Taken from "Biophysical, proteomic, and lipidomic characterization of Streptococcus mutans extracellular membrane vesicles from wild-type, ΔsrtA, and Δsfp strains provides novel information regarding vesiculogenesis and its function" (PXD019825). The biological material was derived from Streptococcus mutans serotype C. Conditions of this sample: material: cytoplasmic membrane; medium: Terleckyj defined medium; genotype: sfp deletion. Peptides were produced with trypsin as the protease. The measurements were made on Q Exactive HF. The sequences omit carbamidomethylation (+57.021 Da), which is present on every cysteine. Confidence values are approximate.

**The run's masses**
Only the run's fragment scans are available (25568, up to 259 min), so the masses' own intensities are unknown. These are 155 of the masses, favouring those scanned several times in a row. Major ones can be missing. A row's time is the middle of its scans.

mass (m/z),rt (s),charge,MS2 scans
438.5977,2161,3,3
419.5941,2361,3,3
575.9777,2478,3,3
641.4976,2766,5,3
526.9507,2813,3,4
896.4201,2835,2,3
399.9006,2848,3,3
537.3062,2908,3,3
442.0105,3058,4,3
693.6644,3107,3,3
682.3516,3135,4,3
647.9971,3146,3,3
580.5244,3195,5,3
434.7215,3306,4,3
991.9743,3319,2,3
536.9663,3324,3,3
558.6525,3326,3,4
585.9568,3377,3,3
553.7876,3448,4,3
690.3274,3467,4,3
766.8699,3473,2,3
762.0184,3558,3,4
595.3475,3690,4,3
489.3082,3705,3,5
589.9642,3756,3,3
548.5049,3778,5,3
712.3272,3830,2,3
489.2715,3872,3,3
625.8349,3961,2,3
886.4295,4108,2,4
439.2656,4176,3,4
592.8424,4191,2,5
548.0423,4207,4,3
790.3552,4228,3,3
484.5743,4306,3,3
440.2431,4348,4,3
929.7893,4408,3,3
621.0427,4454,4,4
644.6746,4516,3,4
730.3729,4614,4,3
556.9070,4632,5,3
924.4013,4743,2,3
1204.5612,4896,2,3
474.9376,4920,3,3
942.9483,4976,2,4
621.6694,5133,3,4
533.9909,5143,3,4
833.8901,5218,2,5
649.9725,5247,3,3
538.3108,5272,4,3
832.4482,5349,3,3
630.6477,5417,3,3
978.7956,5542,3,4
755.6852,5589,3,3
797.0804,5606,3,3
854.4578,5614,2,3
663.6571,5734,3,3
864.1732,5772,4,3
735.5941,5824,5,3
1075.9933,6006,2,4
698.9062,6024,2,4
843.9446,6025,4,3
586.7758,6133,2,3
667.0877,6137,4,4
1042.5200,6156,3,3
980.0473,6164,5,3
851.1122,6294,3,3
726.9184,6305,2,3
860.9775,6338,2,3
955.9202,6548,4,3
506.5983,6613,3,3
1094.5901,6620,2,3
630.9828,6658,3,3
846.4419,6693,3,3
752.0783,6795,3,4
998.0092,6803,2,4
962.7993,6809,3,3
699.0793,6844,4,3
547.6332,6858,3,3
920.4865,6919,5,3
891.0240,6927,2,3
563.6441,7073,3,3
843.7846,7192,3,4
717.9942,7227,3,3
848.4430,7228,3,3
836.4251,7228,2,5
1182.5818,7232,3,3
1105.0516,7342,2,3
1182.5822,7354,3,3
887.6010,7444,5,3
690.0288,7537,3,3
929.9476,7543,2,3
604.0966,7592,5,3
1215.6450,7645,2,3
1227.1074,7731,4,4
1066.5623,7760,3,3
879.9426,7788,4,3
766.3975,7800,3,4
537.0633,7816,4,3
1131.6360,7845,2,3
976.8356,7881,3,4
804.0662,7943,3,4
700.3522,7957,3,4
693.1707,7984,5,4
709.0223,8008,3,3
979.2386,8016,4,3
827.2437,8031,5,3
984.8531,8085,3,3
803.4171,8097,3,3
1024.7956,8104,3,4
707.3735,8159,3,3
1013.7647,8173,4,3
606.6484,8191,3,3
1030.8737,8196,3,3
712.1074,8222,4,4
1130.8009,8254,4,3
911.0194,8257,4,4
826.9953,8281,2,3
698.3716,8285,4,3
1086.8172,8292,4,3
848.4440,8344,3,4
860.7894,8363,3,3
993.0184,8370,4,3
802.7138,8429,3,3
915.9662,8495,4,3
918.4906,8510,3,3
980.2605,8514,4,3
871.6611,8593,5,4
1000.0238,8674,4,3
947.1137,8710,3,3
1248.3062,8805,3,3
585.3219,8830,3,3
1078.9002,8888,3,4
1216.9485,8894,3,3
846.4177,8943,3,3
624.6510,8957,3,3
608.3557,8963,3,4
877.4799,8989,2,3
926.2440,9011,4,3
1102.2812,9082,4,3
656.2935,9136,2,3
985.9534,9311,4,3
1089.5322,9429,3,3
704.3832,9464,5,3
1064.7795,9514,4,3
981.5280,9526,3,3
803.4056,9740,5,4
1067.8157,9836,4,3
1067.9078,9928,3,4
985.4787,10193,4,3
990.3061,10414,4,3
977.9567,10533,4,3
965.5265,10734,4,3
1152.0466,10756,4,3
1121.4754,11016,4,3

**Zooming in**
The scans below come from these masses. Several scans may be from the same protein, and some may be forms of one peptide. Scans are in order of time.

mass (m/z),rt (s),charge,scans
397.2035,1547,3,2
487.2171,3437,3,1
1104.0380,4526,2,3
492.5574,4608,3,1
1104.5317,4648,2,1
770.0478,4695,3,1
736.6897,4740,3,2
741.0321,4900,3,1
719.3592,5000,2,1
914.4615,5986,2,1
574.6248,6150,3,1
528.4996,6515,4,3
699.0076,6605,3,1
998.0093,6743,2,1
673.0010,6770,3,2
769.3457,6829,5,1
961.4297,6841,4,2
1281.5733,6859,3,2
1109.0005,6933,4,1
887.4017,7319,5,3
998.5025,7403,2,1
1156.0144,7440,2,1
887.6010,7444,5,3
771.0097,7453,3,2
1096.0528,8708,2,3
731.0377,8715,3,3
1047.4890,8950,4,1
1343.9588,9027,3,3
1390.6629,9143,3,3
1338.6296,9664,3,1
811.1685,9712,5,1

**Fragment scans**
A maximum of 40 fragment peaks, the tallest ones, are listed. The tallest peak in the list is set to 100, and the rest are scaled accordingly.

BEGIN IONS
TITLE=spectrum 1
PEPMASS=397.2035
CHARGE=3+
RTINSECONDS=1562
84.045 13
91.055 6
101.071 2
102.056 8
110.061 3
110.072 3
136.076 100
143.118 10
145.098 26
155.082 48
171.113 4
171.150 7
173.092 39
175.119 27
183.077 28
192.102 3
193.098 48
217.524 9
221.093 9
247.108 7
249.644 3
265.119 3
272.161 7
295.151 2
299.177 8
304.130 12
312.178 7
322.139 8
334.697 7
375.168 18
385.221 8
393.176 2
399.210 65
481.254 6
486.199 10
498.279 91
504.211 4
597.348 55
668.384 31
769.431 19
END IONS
Identified fragments: 175.119 is y1 +R; 312.178 is y2 +H; 399.210 is y3 +S; 498.279 is y4 +V; 249.644 is y4++; 597.348 is y5 +V; 299.177 is y5++; 668.384 is y6 +A; 334.697 is y6++; 769.431 is y7 +T; 385.221 is y7++; 295.151 is y2-NH3; 481.254 is y4-NH3; 183.077 is b2-H2O; 504.211 is b5-H2O; 102.056 is a1; 173.092 is a2; 143.118 is AV-CO internal; 171.113 is AV internal; 193.098 is GY-CO internal; 221.093 is GY internal; 247.108 is YT-H2O internal; 265.119 is YT internal; 272.161 is TAV internal; 304.130 is GYT-H2O internal; 322.139 is GYT internal; 393.176 is AGYT internal; 84.045 is imm(E-H2O); 110.072 is imm(H); 136.076 is imm(Y)
Possible identities:
#1 EAGYTAVVSHR - 99%
From: Enolase (eno, Q8DTS9)

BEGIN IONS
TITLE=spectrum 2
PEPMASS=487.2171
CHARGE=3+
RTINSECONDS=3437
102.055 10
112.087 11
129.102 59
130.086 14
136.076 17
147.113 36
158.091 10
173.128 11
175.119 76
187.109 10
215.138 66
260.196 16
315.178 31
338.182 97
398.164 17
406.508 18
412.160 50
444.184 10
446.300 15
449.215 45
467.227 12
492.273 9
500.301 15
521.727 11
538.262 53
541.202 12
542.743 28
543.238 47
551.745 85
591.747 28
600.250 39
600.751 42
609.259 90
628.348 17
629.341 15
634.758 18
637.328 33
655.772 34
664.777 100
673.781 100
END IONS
Identified fragments: 175.119 is y1 +R; 338.182 is y2 +Y; 467.227 is y3 +E; 538.262 is y4 +A; 637.328 is y5 +V; 551.745 is y9++; 609.259 is y10++ +D; 406.508 is y10+++; 673.781 is y11++ +E; 158.091 is y1-NH3; 449.215 is y3-H2O; 542.743 is y9-H2O++; 600.250 is y10-H2O++; 600.751 is y10-NH3++; 664.777 is y11-H2O++; 215.138 is a2; 102.055 is imm(E); 112.087 is imm(R-NH3); 136.076 is imm(Y)
Possible identities:
#1 IEDQLGEVAEYR, carrying a calcium ion in place of two protons (+37.947 Da) at an undetermined site - 90%
From: Enolase (eno, Q8DTS9)

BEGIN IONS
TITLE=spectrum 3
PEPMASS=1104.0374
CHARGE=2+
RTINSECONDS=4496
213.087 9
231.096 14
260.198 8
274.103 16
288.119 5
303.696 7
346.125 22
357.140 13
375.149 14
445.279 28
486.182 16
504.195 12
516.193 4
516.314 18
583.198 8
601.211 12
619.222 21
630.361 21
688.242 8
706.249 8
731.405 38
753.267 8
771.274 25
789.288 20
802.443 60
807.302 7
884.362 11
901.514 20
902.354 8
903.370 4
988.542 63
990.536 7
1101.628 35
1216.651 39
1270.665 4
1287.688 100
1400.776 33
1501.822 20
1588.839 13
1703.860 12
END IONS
Identified fragments: 260.198 is y2 +IK; 445.279 is y4 +GQ; 516.314 is y5 +A; 630.361 is y6 +N; 731.405 is y7 +T; 802.443 is y8 +A; 901.514 is y9 +V; 988.542 is y10 +S; 1101.628 is y11 +I; 1216.651 is y12 +D; 1287.688 is y13 +A; 1400.776 is y14 +I; 1501.822 is y15 +T; 1588.839 is y16 +S; 274.103 is b3 +SGE; 375.149 is b4 +T; 504.195 is b5 +E; 619.222 is b6 +D; 706.249 is b7 +S; 807.302 is b8 +T; 1270.665 is y13-NH3; 357.140 is b4-H2O; 486.182 is b5-H2O; 601.211 is b6-H2O; 688.242 is b7-H2O; 789.288 is b8-H2O; 213.087 is ET-H2O internal; 231.096 is ET internal; 288.119 is GET internal; 346.125 is TED internal
Possible identities:
#1 SGETEDSTIADISVATNAGQIK - 99%
From: Enolase (eno, Q8DTS9)

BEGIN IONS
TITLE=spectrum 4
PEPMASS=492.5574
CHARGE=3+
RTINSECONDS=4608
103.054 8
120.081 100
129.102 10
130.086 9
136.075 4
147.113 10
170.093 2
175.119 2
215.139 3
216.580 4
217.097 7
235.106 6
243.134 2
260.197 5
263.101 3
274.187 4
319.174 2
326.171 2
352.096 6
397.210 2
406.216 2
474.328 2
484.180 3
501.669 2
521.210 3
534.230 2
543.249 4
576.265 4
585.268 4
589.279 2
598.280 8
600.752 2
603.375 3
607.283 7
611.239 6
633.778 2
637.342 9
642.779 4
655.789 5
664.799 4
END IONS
Identified fragments: 147.113 is y1 +K; 260.197 is y2 +I; 474.328 is y4 +TI; 603.375 is y5 +E; 607.283 is y11++; 664.799 is y12++ +D; 263.101 is b2 +FD; 129.102 is y1-H2O; 130.086 is y1-NH3; 598.280 is y11-H2O++; 655.789 is y12-H2O++; 235.106 is a2; 215.139 is TI internal; 120.081 is imm(F)
Possible identities:
#1 FDGTEDAVETIIK and a calcium ion in place of two protons (+37.947 Da), position not fixed by the fragments - 90%
From: Enolase (eno, Q8DTS9)

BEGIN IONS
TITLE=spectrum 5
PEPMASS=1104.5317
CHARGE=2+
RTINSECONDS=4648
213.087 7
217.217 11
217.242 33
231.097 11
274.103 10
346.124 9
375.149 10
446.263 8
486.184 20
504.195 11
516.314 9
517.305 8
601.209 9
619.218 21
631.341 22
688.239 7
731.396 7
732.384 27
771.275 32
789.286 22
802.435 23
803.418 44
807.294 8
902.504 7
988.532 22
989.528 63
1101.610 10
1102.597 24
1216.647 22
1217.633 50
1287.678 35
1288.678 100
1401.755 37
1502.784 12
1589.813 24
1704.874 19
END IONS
Compared with scan 3, this peptide measures about 0.99 Da heavier. Recurring here: scan 3's b3, b4, b5, b6 and b8. Shifted by that mass: scan 3's y4 to 446.263, y5 to 517.305, y6 to 631.341, y7 to 732.384, y8 to 803.418.
Identified fragments: 446.263 is y4; 517.305 is y5 +A; 631.341 is y6 +N; 732.384 is y7 +T; 803.418 is y8 +A; 902.504 is y9 +V; 989.528 is y10 +S; 1102.597 is y11 +I; 1217.633 is y12 +D; 1288.678 is y13 +A; 1401.755 is y14 +I; 1502.784 is y15 +T; 1589.813 is y16 +S; 1704.874 is y17 +D; 274.103 is b3 +SGE; 375.149 is b4 +T; 504.195 is b5 +E; 619.218 is b6 +D; 807.294 is b8 +ST; 486.184 is b5-H2O; 601.209 is b6-H2O; 688.239 is b7-H2O; 789.286 is b8-H2O; 213.087 is ET-H2O internal; 231.097 is ET internal; 346.124 is TED internal
Possible identities:
#1 SGETEDSTIADISVATNAGQ[Deamidated]IK - 55%
#2 SGETEDSTIADISVATN[Deamidated]AGQIK - 40%
Localization is not certain.
From: Enolase (eno, Q8DTS9)

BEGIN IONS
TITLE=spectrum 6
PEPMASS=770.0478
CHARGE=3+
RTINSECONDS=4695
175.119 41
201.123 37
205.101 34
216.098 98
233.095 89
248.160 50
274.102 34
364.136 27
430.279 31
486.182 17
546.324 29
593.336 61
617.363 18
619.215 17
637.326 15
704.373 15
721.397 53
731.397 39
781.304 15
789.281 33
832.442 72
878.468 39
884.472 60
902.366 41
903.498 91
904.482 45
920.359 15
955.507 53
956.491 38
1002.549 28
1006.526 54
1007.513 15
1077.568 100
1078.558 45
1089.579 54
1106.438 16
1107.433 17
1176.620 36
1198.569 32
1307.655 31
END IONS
Relative to scan 3, the neutral mass is about 101.06 Da heavier. Recurring here: that scan's b3 and b6. Moved by the same mass: scan 3's y5 to 617.363 (y6 here), y8 to 903.498 (y9 here).
Identified fragments: 248.160 is y2 +KT; 546.324 is y5 +GQI; 617.363 is y6 +A; 731.397 is y7 +N; 832.442 is y8 +T; 903.498 is y9 +A; 1002.549 is y10 +V; 1089.579 is y11 +S; 274.102 is b3 +SGE; 619.215 is b6 +TED; 920.359 is b9 +STI; 1106.438 is b11 +AD; 593.336 is y12-NH3++; 486.182 is b5-H2O; 789.281 is b8-H2O; 902.366 is b9-H2O; 1107.433 is b11 13C
Possible identities:
#1 SGETEDSTIADISVATNAGQIKT - 99%
From: Enolase (eno, Q8DTS9)

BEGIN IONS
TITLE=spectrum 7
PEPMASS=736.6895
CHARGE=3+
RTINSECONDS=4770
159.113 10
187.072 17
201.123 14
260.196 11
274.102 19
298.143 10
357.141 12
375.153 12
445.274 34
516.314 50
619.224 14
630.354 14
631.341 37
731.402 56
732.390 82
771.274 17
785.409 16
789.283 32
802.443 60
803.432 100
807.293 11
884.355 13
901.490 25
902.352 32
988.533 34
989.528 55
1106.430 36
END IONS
Compared with scan 3, this peptide measures about 0.99 Da heavier. Shared peaks include that scan's b3, b4, b6, b8, y2, y4 and y5. Moved by the same mass: that scan's y6 to 631.341, y7 to 732.390, y8 to 803.432, y10 to 989.528.
Identified fragments: 260.196 is y2 +IK; 445.274 is y4 +GQ; 516.314 is y5 +A; 631.341 is y6 +N[Deamidated]; 732.390 is y7 +T; 803.432 is y8 +A; 989.528 is y10 +SV; 274.102 is b3 +SGE; 375.153 is b4 +T; 619.224 is b6 +ED; 807.293 is b8 +ST; 1106.430 is b11 +IAD; 785.409 is y8-H2O; 357.141 is b4-H2O; 789.283 is b8-H2O; 187.072 is GE internal; 201.123 is IS internal
Possible identities:
#1 SGETEDSTIADISVATN[Deamidated]AGQIK - 95%
From: Enolase (eno, Q8DTS9)

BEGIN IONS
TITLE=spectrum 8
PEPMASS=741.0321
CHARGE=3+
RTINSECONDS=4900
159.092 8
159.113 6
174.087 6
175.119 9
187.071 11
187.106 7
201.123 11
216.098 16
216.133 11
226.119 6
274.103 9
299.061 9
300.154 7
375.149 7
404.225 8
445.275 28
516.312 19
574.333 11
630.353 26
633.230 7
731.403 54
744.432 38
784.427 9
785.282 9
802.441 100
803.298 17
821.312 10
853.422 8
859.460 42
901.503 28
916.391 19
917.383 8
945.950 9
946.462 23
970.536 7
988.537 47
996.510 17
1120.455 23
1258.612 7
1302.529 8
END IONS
Identified fragments: -
Possible identities: not identified

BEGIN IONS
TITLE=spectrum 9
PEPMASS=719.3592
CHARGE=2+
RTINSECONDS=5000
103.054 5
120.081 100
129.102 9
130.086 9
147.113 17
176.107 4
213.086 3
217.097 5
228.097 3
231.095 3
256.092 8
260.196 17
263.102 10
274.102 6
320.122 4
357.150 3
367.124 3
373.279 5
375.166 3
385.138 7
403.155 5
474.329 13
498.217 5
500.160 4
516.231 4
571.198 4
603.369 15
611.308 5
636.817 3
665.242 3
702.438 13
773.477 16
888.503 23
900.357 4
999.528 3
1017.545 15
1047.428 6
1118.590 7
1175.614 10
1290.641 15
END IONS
Against scan 4, the neutral mass is about 37.95 Da lighter. The peaks in common include scan 4's b2, y1, y2, y4 and y5.
Identified fragments: 147.113 is y1 +K; 260.196 is y2 +I; 373.279 is y3 +I; 474.329 is y4 +T; 603.369 is y5 +E; 702.438 is y6 +V; 773.477 is y7 +A; 888.503 is y8 +D; 1017.545 is y9 +E; 1118.590 is y10 +T; 1175.614 is y11 +G; 1290.641 is y12 +D; 263.102 is b2 +FD; 320.122 is b3 +G; 665.242 is b6 +TED; 129.102 is y1-H2O; 130.086 is y1-NH3; 999.528 is y9-H2O; 636.817 is y12-H2O++; 1047.428 is b10-H2O; 256.092 is DGT-H2O internal; 274.102 is DGT internal; 120.081 is imm(F)
Possible identities:
#1 FDGTEDAVETIIK - 99%
From: Enolase (eno, Q8DTS9)

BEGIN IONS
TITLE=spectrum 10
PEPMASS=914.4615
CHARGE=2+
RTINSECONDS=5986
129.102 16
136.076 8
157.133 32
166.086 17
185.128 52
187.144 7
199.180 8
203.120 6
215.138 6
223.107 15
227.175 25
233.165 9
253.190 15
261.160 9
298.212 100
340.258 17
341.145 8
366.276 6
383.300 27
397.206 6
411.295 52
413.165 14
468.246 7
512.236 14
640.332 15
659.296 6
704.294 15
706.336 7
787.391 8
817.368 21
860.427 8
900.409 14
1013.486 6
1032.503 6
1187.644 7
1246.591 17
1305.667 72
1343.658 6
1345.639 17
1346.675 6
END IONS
Identified fragments: 166.086 is y1 +F; 223.107 is y2 +G; 185.128 is b2 +AI; 706.336 is b7; 1246.591 is b12; 1345.639 is b13 +V; 397.206 is b4-H2O; 468.246 is b5-H2O; 157.133 is a2; 413.165 is PGEE internal; 512.236 is PGEEV internal; 136.076 is imm(Y)
Possible identities:
#1 AIETAGYKPGEEVFLGF - 90%
From: Enolase (eno, Q8DTS9)

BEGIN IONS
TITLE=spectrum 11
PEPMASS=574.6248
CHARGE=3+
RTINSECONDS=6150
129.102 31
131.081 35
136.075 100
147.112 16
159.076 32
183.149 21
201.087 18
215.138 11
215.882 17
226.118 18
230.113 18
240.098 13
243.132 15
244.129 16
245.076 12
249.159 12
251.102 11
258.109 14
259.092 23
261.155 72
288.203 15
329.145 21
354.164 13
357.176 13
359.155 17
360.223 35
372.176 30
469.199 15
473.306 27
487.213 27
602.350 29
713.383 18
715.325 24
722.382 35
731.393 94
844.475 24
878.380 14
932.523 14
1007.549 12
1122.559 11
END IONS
Identified fragments: 147.112 is y1 +K; 261.155 is y2 +N; 131.081 is y2++; 360.223 is y3 +V; 473.306 is y4 +L; 602.350 is y5 +E; 731.393 is y6 +E; 844.475 is y7 +I; 1122.559 is y9 +DY; 159.076 is b2 +SA; 230.113 is b3 +A; 359.155 is b4 +E; 487.213 is b5 +Q; 715.325 is b7 +ID; 878.380 is b8 +Y; 129.102 is y1-H2O; 244.129 is y2-NH3; 713.383 is y6-H2O; 469.199 is b5-H2O; 201.087 is AE internal; 215.138 is IE-CO internal; 240.098 is EQ-H2O internal; 243.132 is IE internal; 258.109 is EQ internal; 259.092 is EE internal; 329.145 is AEQ internal; 354.164 is IEE-H2O internal; 357.176 is QID internal; 372.176 is IEE internal; 136.075 is imm(Y)
Possible identities:
#1 SAAEQIDYIEELVNK - 99%
From: Enolase (eno, Q8DTS9)

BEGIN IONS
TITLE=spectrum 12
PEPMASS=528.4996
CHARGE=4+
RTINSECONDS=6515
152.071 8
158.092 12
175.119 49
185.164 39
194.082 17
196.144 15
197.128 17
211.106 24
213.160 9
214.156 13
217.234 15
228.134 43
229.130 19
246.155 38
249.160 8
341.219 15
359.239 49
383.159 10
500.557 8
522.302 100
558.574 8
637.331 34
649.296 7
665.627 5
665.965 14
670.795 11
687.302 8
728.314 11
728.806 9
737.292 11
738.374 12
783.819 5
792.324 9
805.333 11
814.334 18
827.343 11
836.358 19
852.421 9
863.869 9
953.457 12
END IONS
Identified fragments: 175.119 is y1 +R; 246.155 is y2 +A; 359.239 is y3 +L; 522.302 is y4 +Y; 637.331 is y5 +D; 738.374 is y6 +T; 852.421 is y7 +N; 953.457 is y8 +T; 836.358 is y14++; 228.134 is b2 +VQ; 341.219 is b3 +L; 158.092 is y1-NH3; 229.130 is y2-NH3; 827.343 is y14-H2O++; 211.106 is b2-NH3; 185.164 is LV-CO internal; 213.160 is LV internal
Possible identities:
#1 VQLVGDDFFVTNTDYLAR with a calcium ion in place of two protons (+37.947 Da) (unlocalised) - 90%
From: Enolase (eno, Q8DTS9)

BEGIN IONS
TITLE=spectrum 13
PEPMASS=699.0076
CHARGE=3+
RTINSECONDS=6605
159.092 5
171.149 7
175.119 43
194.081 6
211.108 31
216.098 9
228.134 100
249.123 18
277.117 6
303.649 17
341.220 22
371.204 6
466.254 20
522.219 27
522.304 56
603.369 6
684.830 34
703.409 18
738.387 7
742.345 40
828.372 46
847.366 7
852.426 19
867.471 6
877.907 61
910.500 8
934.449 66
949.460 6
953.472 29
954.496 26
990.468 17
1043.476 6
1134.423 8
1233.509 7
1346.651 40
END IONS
Compared with scan 12, the neutral mass is about 15.97 Da lighter. Shared peaks include that scan's b2, b3, y1, y4, y6, y7 and y8. Shifted by that mass, divided by the ion's charge: scan 12's y14++ to 828.372.
Identified fragments: 175.119 is y1 +R; 522.304 is y4 +YLA; 738.387 is y6 +TD; 852.426 is y7 +N; 953.472 is y8 +T; 742.345 is y12++; 828.372 is y14++ +GD; 877.907 is y15++ +V; 934.449 is y16++ +L; 228.134 is b2 +VQ; 341.220 is b3 +L; 1043.476 is b9; 211.108 is b2-NH3; 216.098 is TN internal
Possible identities:
#1 VQLVGDDFFVTNTDYLAR, carrying a sodium ion in place of a proton (+21.982 Da) at an undetermined site - 90%
From: Enolase (eno, Q8DTS9)

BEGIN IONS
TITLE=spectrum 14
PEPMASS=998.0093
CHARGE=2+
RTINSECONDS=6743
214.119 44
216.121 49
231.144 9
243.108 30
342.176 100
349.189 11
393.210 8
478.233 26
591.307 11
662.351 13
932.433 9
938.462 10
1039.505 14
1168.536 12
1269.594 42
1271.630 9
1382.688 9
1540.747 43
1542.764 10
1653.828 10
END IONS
Identified fragments: 349.189 is y3 +MAK; 478.233 is y4 +E; 591.307 is y5 +I; 662.351 is y6 +A; 938.462 is y8 +FE; 1039.505 is y9 +T; 1168.536 is y10 +E; 1269.594 is y11 +T; 1382.688 is y12 +L; 1540.747 is y14 +GT; 1653.828 is y15 +I; 214.119 is b2 +VN; 342.176 is b3 +Q; 243.108 is NQ internal
Possible identities:
#1 VNQIGTLTETFEAIEMAK - 99%
From: Enolase (eno, Q8DTS9)

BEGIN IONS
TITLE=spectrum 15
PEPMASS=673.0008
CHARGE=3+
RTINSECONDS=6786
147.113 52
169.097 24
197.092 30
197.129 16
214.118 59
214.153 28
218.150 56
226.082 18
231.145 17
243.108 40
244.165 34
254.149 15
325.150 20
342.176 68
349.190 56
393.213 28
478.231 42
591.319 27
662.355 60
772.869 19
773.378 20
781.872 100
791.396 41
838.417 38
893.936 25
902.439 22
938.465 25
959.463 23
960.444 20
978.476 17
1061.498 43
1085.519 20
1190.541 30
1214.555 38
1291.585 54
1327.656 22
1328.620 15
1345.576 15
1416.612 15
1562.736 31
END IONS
Relative to scan 14, this peptide measures about 21.98 Da heavier. Shared peaks include scan 14's b2, b3, y3, y4, y5, y6 and y8. Shifted by that mass: that scan's y11 to 1291.585, y14 to 1562.736.
Identified fragments: 147.113 is y1 +K; 218.150 is y2 +A; 349.190 is y3 +M; 478.231 is y4 +E; 591.319 is y5 +I; 662.355 is y6 +A; 791.396 is y7 +E; 938.465 is y8 +F; 1190.541 is y10 +E[Cation:Na]T; 1291.585 is y11 +T; 1562.736 is y14 +GTL; 781.872 is y14++; 838.417 is y15++ +I; 902.439 is y16++ +Q; 959.463 is y17++ +N; 214.118 is b2 +VN; 342.176 is b3 +Q; 773.378 is y7-H2O; 772.869 is y14-H2O++; 893.936 is y16-NH3++; 197.092 is b2-NH3; 325.150 is b3-NH3; 243.108 is NQ internal
Possible identities:
#1 VNQIGTLTETFEAIEMAK with a sodium ion in place of a proton (+21.982 Da) (unlocalised) - 90%
From: Enolase (eno, Q8DTS9)

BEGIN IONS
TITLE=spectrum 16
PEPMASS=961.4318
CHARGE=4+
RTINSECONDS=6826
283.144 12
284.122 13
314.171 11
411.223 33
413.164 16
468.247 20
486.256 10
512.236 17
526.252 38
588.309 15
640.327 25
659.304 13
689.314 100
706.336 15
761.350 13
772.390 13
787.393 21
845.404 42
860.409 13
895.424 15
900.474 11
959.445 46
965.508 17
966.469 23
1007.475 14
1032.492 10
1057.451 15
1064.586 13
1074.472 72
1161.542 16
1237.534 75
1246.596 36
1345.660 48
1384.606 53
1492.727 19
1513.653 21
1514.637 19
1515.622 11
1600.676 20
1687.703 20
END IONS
Against scan 10, this peptide measures about 2014.79 Da heavier. The peaks in common include scan 10's b7, b12 and b13.
Identified fragments: 411.223 is y3 +YTK; 526.252 is y4 +D; 689.314 is y5 +Y; 845.404 is y7 +GV; 959.445 is y8 +N; 1074.472 is y9 +D; 1237.534 is y10 +Y; 1384.606 is y11 +F; 1513.653 is y12 +E; 1600.676 is y13 +S; 1687.703 is y14 +S; 314.171 is b3 +AIE; 486.256 is b5 +TA; 706.336 is b7 +GY; 1246.596 is b12; 1345.660 is b13 +V; 1492.727 is b14 +F; 1057.451 is y9-NH3; 468.247 is b5-H2O; 284.122 is PGE internal; 413.164 is PGEE internal; 512.236 is PGEEV internal; 659.304 is PGEEVF internal
Possible identities:
#1 AIETAGYKPGEEVFLGFDCASSEFYDNGVYDYTK - 99%
From: Enolase (eno, Q8DTS9)

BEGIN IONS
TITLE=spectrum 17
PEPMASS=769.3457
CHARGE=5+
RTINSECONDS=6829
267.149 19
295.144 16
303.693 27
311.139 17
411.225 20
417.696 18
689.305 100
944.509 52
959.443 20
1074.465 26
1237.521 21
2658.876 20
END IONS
The same neutral mass as scan 16, at another charge and at about the same time. The peaks in common include scan 16's y3, y5, y8, y9 and y10.
Identified fragments: 411.225 is y3 +YTK; 689.305 is y5 +YD; 959.443 is y8 +NGV; 1074.465 is y9 +D; 1237.521 is y10 +Y; 311.139 is FY internal
Possible identities:
#1 AIETAGYKPGEEVFLGFDCASSEFYDNGVYDYTK - 60%
#2 other - 40%
From: Enolase (eno, Q8DTS9), if the peptide is right

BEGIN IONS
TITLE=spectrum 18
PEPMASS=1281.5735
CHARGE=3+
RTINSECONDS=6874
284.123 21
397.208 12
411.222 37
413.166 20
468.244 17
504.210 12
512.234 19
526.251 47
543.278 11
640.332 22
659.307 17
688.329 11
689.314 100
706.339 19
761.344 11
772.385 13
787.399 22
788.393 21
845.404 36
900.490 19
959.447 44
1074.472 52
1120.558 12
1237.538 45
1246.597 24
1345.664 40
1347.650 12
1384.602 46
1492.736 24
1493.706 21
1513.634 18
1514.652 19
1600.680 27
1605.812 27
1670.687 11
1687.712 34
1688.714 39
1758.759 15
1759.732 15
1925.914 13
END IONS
The same neutral mass as scan 16, at another charge. Recurring here: that scan's y7, y8, y9, y10, y11, y12, y13 and y14.
Identified fragments: 411.222 is y3 +YTK; 526.251 is y4 +D; 689.314 is y5 +Y; 845.404 is y7 +GV; 959.447 is y8 +N; 1074.472 is y9 +D; 1237.538 is y10 +Y; 1384.602 is y11 +F; 1513.634 is y12 +E; 1600.680 is y13 +S; 1687.712 is y14 +S; 1758.759 is y15 +A; 543.278 is b6; 706.339 is b7 +Y; 1246.597 is b12; 1345.664 is b13 +V; 1492.736 is b14 +F; 1605.812 is b15 +L; 1670.687 is y14-NH3; 397.208 is b4-H2O; 468.244 is b5-H2O; 688.329 is b7-H2O; 284.123 is PGE internal; 413.166 is PGEE internal; 512.234 is PGEEV internal; 659.307 is PGEEVF internal; 1688.714 is y14 13C
Possible identities:
#1 AIETAGYKPGEEVFLGFDCASSEFYDNGVYDYTK - 99%
From: Enolase (eno, Q8DTS9)

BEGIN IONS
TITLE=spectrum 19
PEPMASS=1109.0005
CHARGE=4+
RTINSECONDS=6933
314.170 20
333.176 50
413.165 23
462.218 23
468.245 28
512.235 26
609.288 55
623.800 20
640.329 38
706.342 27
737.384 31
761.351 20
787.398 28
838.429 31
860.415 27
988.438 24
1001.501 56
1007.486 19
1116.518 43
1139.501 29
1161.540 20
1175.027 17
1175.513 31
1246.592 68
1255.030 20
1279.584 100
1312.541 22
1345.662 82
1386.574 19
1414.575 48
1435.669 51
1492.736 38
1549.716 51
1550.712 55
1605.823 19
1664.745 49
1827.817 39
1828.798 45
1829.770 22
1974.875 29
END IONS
Against scan 18, this peptide measures about 590.27 Da heavier. Recurring here: scan 18's b7, b12, b13, b14 and b15. Shifted by that mass: scan 18's y3 to 1001.501 (y8 here), y4 to 1116.518 (y9 here), y5 to 1279.584 (y10 here), y7 to 1435.669 (y12 here), y8 to 1549.716 (y13 here).
Identified fragments: 333.176 is y3 +GEK; 462.218 is y4 +E; 609.288 is y5 +F; 737.384 is y6 +K; 838.429 is y7 +T; 1001.501 is y8 +Y; 1116.518 is y9 +D; 1279.584 is y10 +Y; 1435.669 is y12 +GV; 1549.716 is y13 +N; 1664.745 is y14 +D; 1827.817 is y15 +Y; 1974.875 is y16 +F; 1139.501 is y19++ +SSE; 1175.027 is y20++ +A; 1255.030 is y21++ +C; 1312.541 is y22++ +D; 1414.575 is y24++ +GF; 314.170 is b3 +AIE; 706.342 is b7; 1246.592 is b12; 623.800 is b12++; 1345.662 is b13 +V; 1492.736 is b14 +F; 1605.823 is b15 +L; 468.245 is b5-H2O; 413.165 is PGEE internal; 512.235 is PGEEV internal; 1550.712 is y13 13C
Possible identities:
#1 AIETAGYKPGEEVFLGFDCASSEFYDNGVYDYTKFEGEK - 99%
From: Enolase (eno, Q8DTS9)

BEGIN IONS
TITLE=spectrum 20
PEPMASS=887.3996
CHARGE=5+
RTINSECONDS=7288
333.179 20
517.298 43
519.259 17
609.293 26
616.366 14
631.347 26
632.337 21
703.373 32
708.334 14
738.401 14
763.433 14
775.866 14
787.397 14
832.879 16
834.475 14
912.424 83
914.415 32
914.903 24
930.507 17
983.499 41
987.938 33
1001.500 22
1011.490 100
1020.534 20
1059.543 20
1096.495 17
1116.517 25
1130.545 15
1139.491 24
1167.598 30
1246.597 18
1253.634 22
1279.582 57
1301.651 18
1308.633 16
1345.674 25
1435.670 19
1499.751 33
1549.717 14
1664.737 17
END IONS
The same neutral mass as scan 19, in a different charge state, but 6 min later. The peaks in common include that scan's y5, y8, y9, y10, y12, y13, y14 and y19++.
Identified fragments: 333.179 is y3 +GEK; 609.293 is y5 +FE; 1001.500 is y8 +YTK; 1116.517 is y9 +D; 1279.582 is y10 +Y; 1435.670 is y12 +GV; 1549.717 is y13 +N; 1664.737 is y14 +D; 832.879 is y14++; 914.415 is y15++ +Y; 987.938 is y16++ +F; 1139.491 is y19++ +SSE; 1246.597 is b12; 1345.674 is b13 +V; 983.499 is y8-H2O
Possible identities:
#1 AIETAGYKPGEEVFLGFDCASSEFYDNGVYDYTKFEGEK - 90%
From: Enolase (eno, Q8DTS9)

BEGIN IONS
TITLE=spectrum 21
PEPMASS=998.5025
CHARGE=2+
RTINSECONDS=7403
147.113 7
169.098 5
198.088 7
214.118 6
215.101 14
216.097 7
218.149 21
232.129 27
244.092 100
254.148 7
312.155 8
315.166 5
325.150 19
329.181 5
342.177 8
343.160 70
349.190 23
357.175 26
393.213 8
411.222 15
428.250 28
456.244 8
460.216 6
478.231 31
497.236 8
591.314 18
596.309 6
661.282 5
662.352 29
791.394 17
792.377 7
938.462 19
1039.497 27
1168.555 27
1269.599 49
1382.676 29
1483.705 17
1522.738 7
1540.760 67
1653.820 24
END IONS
Against scan 14, the neutral mass is about 0.99 Da heavier. Recurring here: that scan's y5, y6, y8, y10, y11, y12, y14 and y15. Moved by the same mass: scan 14's b2 to 215.101, b3 to 343.160.
Identified fragments: 147.113 is y1 +K; 218.149 is y2 +A; 349.190 is y3 +M; 478.231 is y4 +E; 591.314 is y5 +I; 662.352 is y6 +A; 791.394 is y7 +E; 938.462 is y8 +F; 1168.555 is y10 +ET; 1269.599 is y11 +T; 1382.676 is y12 +L; 1540.760 is y14 +GT; 1653.820 is y15 +I; 215.101 is b2 +VN[Deamidated]; 343.160 is b3 +Q; 456.244 is b4 +I; 460.216 is y4-H2O; 1522.738 is y14-H2O; 325.150 is b3-H2O; 315.166 is a3; 428.250 is a4; 216.097 is N[Deamidated]Q-CO internal; 244.092 is N[Deamidated]Q internal; 357.175 is N[Deamidated]QI internal
Possible identities:
#1 VN[Deamidated]QIGTLTETFEAIEMAK - 90%
#2 VNQ[Deamidated]IGTLTETFEAIEMAK - 10%
Localization is not certain.
From: Enolase (eno, Q8DTS9)

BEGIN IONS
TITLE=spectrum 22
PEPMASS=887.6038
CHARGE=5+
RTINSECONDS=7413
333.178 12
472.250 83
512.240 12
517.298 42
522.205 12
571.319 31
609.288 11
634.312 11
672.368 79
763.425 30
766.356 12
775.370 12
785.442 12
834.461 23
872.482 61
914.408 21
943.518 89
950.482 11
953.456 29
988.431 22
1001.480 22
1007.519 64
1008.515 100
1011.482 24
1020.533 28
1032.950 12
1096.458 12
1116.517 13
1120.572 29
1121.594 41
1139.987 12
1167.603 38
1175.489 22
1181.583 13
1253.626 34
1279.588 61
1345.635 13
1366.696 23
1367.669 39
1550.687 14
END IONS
Against scan 19, the neutral mass is about 1.01 Da heavier. The peaks in common include that scan's y3, y5, y8, y9 and y10. Shifted by that mass, divided by the ion's charge: scan 19's y19++ to 1139.987.
Identified fragments: 333.178 is y3 +GEK; 609.288 is y5 +FE; 1001.480 is y8 +YTK; 1116.517 is y9 +D; 1279.588 is y10 +Y; 1550.687 is y13 +N[Deamidated]GV; 988.431 is y16++ +FYD; 1096.458 is y18++ +SE; 1139.987 is y19++ +S; 1175.489 is y20++ +A
Possible identities:
#1 AIETAGYKPGEEVFLGFDCASSEFYDN[Deamidated]GVYDYTKFEGEK - 65%
#2 AIETAGYKPGEEVFLGFDCASSEFYDNGVYDYTKFEGEK via the M+1 peak - 5%
#3 other - 30%
Either deamidation, or the instrument picked a heavier isotope.
From: Enolase (eno, Q8DTS9), if the peptide is right

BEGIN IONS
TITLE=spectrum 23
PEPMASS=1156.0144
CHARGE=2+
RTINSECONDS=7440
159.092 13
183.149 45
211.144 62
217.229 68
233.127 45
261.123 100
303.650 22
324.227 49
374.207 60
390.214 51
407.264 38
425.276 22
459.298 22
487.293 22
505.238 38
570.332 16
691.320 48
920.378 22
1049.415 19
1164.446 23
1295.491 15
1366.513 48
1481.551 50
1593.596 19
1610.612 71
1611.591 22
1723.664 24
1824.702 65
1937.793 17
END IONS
Identified fragments: 390.214 is y3 +GWK; 505.238 is y4 +D; 691.320 is y5 +W; 920.378 is y7 +ND; 1049.415 is y8 +E; 1164.446 is y9 +D; 1295.491 is y10 +M; 1366.513 is y11 +A; 1481.551 is y12 +D; 1610.612 is y13 +E; 1723.664 is y14 +I; 1824.702 is y15 +T; 1937.793 is y16 +I; 261.123 is b2 +YP; 374.207 is b3 +I; 487.293 is b4 +I; 1593.596 is y13-NH3; 570.332 is b5-H2O; 233.127 is a2; 183.149 is PI-CO internal; 211.144 is PI internal; 324.227 is PII internal; 425.276 is PIIT internal; 159.092 is imm(W)
Possible identities:
#1 YPIITIEDAMDENDWDGWK - 99%
From: Enolase (eno, Q8DTS9)

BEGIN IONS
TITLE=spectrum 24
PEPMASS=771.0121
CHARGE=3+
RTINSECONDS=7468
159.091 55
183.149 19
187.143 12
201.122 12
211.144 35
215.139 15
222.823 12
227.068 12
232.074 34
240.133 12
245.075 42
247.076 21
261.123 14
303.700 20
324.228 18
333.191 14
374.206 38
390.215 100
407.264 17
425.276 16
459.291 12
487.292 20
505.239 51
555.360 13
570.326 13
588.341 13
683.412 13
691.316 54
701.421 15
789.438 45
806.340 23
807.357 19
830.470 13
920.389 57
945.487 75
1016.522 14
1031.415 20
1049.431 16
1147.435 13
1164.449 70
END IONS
Same neutral mass as scan 23, in a different charge state and at about the same time. Shared peaks include scan 23's b3, b4, y3, y4, y5, y7, y8 and y9.
Identified fragments: 333.191 is y2 +WK; 390.215 is y3 +G; 505.239 is y4 +D; 691.316 is y5 +W; 806.340 is y6 +D; 920.389 is y7 +N; 1049.431 is y8 +E; 1164.449 is y9 +D; 261.123 is b2 +YP; 374.206 is b3 +I; 487.292 is b4 +I; 588.341 is b5 +T; 701.421 is b6 +I; 830.470 is b7 +E; 945.487 is b8 +D; 1016.522 is b9 +A; 1031.415 is y8-H2O; 1147.435 is y9-NH3; 570.326 is b5-H2O; 683.412 is b6-H2O; 183.149 is PI-CO internal; 187.143 is IT-CO internal; 211.144 is PI internal; 215.139 is IT internal; 227.068 is ED-H2O internal; 245.075 is ED internal; 247.076 is MD internal; 324.228 is PII internal; 425.276 is PIIT internal; 159.091 is imm(W)
Possible identities:
#1 YPIITIEDAMDENDWDGWK - 98%
From: Enolase (eno, Q8DTS9)

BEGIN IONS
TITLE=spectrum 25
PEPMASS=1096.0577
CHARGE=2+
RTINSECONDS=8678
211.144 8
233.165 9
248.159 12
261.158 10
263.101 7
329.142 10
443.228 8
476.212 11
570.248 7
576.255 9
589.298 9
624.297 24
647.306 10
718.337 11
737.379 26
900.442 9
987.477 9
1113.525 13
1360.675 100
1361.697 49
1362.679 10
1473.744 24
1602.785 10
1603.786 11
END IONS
Identified fragments: 248.159 is y2 +TK; 624.297 is y6; 737.379 is y7 +L; 900.442 is y8 +Y; 987.477 is y9 +S; 1360.675 is y12 +PLY; 1473.744 is y13 +I; 1602.785 is y14 +E; 329.142 is b4; 476.212 is b5 +F; 589.298 is b6 +L; 718.337 is b7 +E; 211.144 is IP internal; 233.165 is FL-CO internal; 261.158 is FL internal; 263.101 is DF internal; 1603.786 is y14 13C
Possible identities:
#1 AAADFLEIPLYSYLGGFN[Deamidated]TK - 95%
From: Enolase (eno, Q8DTS9)

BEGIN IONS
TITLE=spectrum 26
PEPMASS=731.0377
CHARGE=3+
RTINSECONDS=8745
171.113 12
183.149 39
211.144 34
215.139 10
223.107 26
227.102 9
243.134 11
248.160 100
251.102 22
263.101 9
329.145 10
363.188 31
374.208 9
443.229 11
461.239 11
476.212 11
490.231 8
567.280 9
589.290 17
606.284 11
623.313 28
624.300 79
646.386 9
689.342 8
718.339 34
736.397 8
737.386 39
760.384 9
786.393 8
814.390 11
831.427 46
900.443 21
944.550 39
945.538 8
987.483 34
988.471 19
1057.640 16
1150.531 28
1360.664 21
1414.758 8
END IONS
The same neutral mass as scan 25, in a different charge state. Shared peaks include scan 25's b6, b7, y2, y6, y7, y8, y9 and y12.
Identified fragments: 248.160 is y2 +TK; 363.188 is y3 +N[Deamidated]; 567.280 is y5 +GF; 624.300 is y6 +G; 737.386 is y7 +L; 900.443 is y8 +Y; 987.483 is y9 +S; 1150.531 is y10 +Y; 1360.664 is y12 +PL; 329.145 is b4; 476.212 is b5 +F; 589.290 is b6 +L; 718.339 is b7 +E; 831.427 is b8 +I; 606.284 is y6-H2O; 623.313 is y11-H2O++; 171.113 is LG internal; 183.149 is IP-CO internal; 211.144 is IP internal; 215.139 is LE-CO internal; 223.107 is YS-CO internal; 243.134 is LE internal; 251.102 is YS internal; 263.101 is DF internal; 374.208 is PLY internal; 461.239 is PLYS internal
Possible identities:
#1 AAADFLEIPLYSYLGGFN[Deamidated]TK - 99%
From: Enolase (eno, Q8DTS9)

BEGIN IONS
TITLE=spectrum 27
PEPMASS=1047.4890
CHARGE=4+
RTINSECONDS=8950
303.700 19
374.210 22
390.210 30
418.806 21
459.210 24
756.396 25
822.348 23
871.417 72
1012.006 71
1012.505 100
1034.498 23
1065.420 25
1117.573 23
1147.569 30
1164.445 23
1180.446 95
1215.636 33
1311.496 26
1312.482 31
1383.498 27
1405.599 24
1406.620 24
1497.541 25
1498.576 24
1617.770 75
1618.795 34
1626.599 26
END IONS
Identified fragments: 390.210 is y3 +GWK; 1164.445 is y9; 1311.496 is y10 +M[Oxidation]; 1497.541 is y12 +DA; 1626.599 is y13 +E; 756.396 is b7; 871.417 is b8 +D; 1034.498 is b9 +Y; 1147.569 is b10 +I; 1012.505 is b17++; 1117.573 is b19++ +PI; 1215.636 is b21-H2O++; 459.210 is TIED internal
Possible identities:
#1 RSAAEQIDYIEELVN[Deamidated]KYPIITIEDAM[Oxidation]DENDWDGWK - 35%
#2 other - 65%
From: Enolase (eno, Q8DTS9), if the peptide is right

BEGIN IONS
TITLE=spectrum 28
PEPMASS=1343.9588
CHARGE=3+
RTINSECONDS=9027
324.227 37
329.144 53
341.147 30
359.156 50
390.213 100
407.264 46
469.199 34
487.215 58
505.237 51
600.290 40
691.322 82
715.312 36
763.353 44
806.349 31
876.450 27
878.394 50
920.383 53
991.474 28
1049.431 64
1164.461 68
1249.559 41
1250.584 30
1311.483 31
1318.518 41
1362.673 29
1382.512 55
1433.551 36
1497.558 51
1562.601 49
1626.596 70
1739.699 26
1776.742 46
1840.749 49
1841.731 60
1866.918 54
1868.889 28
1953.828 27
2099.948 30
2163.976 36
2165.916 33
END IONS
Against scan 24, this peptide measures about 1718.84 Da heavier. The peaks in common include that scan's y3, y4, y5, y6, y7, y8 and y9.
Identified fragments: 390.213 is y3 +GWK; 505.237 is y4 +D; 691.322 is y5 +W; 806.349 is y6 +D; 920.383 is y7 +N; 1049.431 is y8 +E; 1164.461 is y9 +D; 1311.483 is y10 +M[Oxidation]; 1382.512 is y11 +A; 1497.558 is y12 +D; 1626.596 is y13 +E; 1739.699 is y14 +I; 1840.749 is y15 +T; 1953.828 is y16 +I; 2163.976 is y18 +PI; 359.156 is b4; 487.215 is b5 +Q; 600.290 is b6 +I; 715.312 is b7 +D; 878.394 is b8 +Y; 991.474 is b9 +I; 1249.559 is b11 +EE; 1866.918 is b16; 1433.551 is y12-CH4SO; 1562.601 is y13-CH4SO; 1776.742 is y15-CH4SO; 2099.948 is y18-CH4SO; 341.147 is b4-H2O; 469.199 is b5-H2O; 324.227 is PII internal; 329.144 is AEQ internal
Possible identities:
#1 SAAEQIDYIEELVNKYPIITIEDAM[Oxidation]DENDWDGWK - 99%
From: Enolase (eno, Q8DTS9)

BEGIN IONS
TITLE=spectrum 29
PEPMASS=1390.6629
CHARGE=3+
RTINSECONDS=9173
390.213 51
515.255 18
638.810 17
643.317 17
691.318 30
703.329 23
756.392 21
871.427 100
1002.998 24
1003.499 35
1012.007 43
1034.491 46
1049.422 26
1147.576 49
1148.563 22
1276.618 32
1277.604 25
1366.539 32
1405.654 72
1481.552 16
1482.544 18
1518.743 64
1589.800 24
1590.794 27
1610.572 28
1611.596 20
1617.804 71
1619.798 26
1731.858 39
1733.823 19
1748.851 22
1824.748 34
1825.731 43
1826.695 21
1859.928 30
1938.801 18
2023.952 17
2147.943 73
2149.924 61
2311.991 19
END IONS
Against scan 24, this peptide measures about 1858.95 Da heavier. The peaks in common include that scan's y3, y5 and y8.
Identified fragments: 390.213 is y3 +GWK; 691.318 is y5 +WD; 1049.422 is y8 +END; 1366.539 is y11 +AMD; 1481.552 is y12 +D; 1824.748 is y15 +TIE; 2147.943 is y18 +PII; 515.255 is b5; 643.317 is b6 +Q; 756.392 is b7 +I; 871.427 is b8 +D; 1034.491 is b9 +Y; 1147.576 is b10 +I; 1276.618 is b11 +E; 638.810 is b11++; 1405.654 is b12 +E; 703.329 is b12++; 1518.743 is b13 +L; 1617.804 is b14 +V; 1731.858 is b15 +N; 1859.928 is b16 +K; 1012.007 is b17++ +Y; 1002.998 is b17-H2O++; 1003.499 is b17-NH3++; 1482.544 is y12 13C
Possible identities:
#1 RSAAEQIDYIEELVNKYPIITIEDAMDENDWDGWK - 99%
From: Enolase (eno, Q8DTS9)

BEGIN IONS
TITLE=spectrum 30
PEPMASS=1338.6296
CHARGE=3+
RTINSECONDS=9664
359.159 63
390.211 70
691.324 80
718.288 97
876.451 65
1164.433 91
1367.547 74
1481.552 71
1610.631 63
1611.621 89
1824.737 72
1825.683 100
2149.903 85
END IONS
Against scan 28, this peptide measures about 15.99 Da lighter. Recurring here: that scan's b4, y3 and y5. Shifted by that mass: scan 28's y12 to 1481.552, y13 to 1610.631, y15 to 1824.737.
Identified fragments: 390.211 is y3 +GWK; 691.324 is y5 +WD; 1481.552 is y12; 1610.631 is y13 +E; 1824.737 is y15 +TI; 359.159 is b4; 1611.621 is y13 13C
Possible identities:
#1 SAAEQIDYIEELVNKYPIITIEDAMDENDWDGWK - 60%
#2 other - 40%
From: Enolase (eno, Q8DTS9), if the peptide is right

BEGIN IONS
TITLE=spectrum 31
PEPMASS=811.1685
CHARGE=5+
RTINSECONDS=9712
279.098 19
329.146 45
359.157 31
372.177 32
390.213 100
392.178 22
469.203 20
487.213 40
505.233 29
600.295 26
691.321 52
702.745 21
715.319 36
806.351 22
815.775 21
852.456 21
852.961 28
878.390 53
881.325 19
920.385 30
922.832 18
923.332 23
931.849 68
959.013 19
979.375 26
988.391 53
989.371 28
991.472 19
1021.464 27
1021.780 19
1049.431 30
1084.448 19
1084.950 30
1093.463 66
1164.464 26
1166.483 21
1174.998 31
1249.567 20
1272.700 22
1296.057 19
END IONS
Relative to scan 28, this peptide measures about 21.95 Da heavier. Recurring here: that scan's b11, y3, y4, y5, y6, y7, y8 and y9.
Identified fragments: 390.213 is y3 +GWK; 505.233 is y4 +D; 691.321 is y5 +W; 806.351 is y6 +D; 920.385 is y7 +N; 1049.431 is y8 +E; 1164.464 is y9 +D; 881.325 is y14++; 931.849 is y15++ +T; 988.391 is y16++ +I; 1093.463 is y18++ +PI; 1174.998 is y19++ +Y; 1296.057 is y21++ +NK; 359.157 is b4; 487.213 is b5 +Q; 600.295 is b6 +I; 715.319 is b7 +D; 878.390 is b8 +Y; 991.472 is b9 +I; 1249.567 is b11 +EE; 815.775 is y13-H2O++; 922.832 is y15-H2O++; 923.332 is y15-NH3++; 979.375 is y16-H2O++; 1084.448 is y18-H2O++; 1084.950 is y18-NH3++; 1166.483 is y19-NH3++; 469.203 is b5-H2O; 279.098 is DY internal; 329.146 is AEQ internal; 372.177 is IEE internal
Possible identities:
#1 SAAEQIDYIEELVNKYPIITIEDAMDENDWDGWK and a calcium ion in place of two protons (+37.947 Da), position not fixed by the fragments - 90%
From: Enolase (eno, Q8DTS9)

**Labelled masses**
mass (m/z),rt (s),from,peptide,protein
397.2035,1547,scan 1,EAGYTAVVSHR,eno
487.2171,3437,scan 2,IEDQLGEVAEYR + a calcium ion in place of two protons (+37.947 Da) (site open),eno
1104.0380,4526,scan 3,SGETEDSTIADISVATNAGQIK,eno
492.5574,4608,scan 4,FDGTEDAVETIIK with a calcium ion in place of two protons (+37.947 Da) (unlocalised),eno
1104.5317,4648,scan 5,SGETEDSTIADISVATNAGQ[Deamidated]IK (site uncertain),eno
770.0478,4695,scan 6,SGETEDSTIADISVATNAGQIKT,eno
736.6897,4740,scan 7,SGETEDSTIADISVATN[Deamidated]AGQIK,eno
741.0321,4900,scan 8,not assigned,-
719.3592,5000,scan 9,FDGTEDAVETIIK,eno
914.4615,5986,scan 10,AIETAGYKPGEEVFLGF,eno
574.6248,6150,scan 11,SAAEQIDYIEELVNK,eno
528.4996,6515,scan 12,VQLVGDDFFVTNTDYLAR with a calcium ion in place of two protons (+37.947 Da); the site is not settled,eno
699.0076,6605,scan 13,VQLVGDDFFVTNTDYLAR + a sodium ion in place of a proton (+21.982 Da) (site open),eno
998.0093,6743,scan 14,VNQIGTLTETFEAIEMAK,eno
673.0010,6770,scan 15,VNQIGTLTETFEAIEMAK with a sodium ion in place of a proton (+21.982 Da); the site is not settled,eno
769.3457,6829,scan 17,AIETAGYKPGEEVFLGFDCASSEFYDNGVYDYTK (uncertain),"eno, if the peptide is right"
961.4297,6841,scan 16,AIETAGYKPGEEVFLGFDCASSEFYDNGVYDYTK,eno
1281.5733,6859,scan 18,AIETAGYKPGEEVFLGFDCASSEFYDNGVYDYTK,eno
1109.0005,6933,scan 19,AIETAGYKPGEEVFLGFDCASSEFYDNGVYDYTKFEGEK,eno
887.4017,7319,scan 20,AIETAGYKPGEEVFLGFDCASSEFYDNGVYDYTKFEGEK,eno
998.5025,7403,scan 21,VN[Deamidated]QIGTLTETFEAIEMAK (site uncertain),eno
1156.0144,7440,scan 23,YPIITIEDAMDENDWDGWK,eno
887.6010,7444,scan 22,AIETAGYKPGEEVFLGFDCASSEFYDN[Deamidated]GVYDYTKFEGEK (uncertain),"eno, if the peptide is right"
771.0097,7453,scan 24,YPIITIEDAMDENDWDGWK,eno
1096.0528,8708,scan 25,AAADFLEIPLYSYLGGFN[Deamidated]TK,eno
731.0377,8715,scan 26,AAADFLEIPLYSYLGGFN[Deamidated]TK,eno
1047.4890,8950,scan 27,RSAAEQIDYIEELVN[Deamidated]KYPIITIEDAM[Oxidation]DENDWDGWK (only a guess),"eno, if the peptide is right"
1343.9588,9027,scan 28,SAAEQIDYIEELVNKYPIITIEDAM[Oxidation]DENDWDGWK,eno
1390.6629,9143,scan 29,RSAAEQIDYIEELVNKYPIITIEDAMDENDWDGWK,eno
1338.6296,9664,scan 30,SAAEQIDYIEELVNKYPIITIEDAMDENDWDGWK (uncertain),"eno, if the peptide is right"
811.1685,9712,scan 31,"SAAEQIDYIEELVNKYPIITIEDAMDENDWDGWK, carrying a calcium ion in place of two protons (+37.947 Da) at an undetermined site",eno

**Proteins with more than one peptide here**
- Scans 1, 2, 3, 4, 5, 6, 7, 9, 10, 11, 12, 13, 14, 15, 16, 18, 19, 20, 21, 23, 24, 25, 26, 28, 29 and 31: 15 peptides of Enolase (eno, Q8DTS9). These scans cover residues 121-140, 212-263, 267-301, 311-328, 342-393 and 411-422 of its 432 residues. Scans 17, 22, 27 and 30 may belong here too.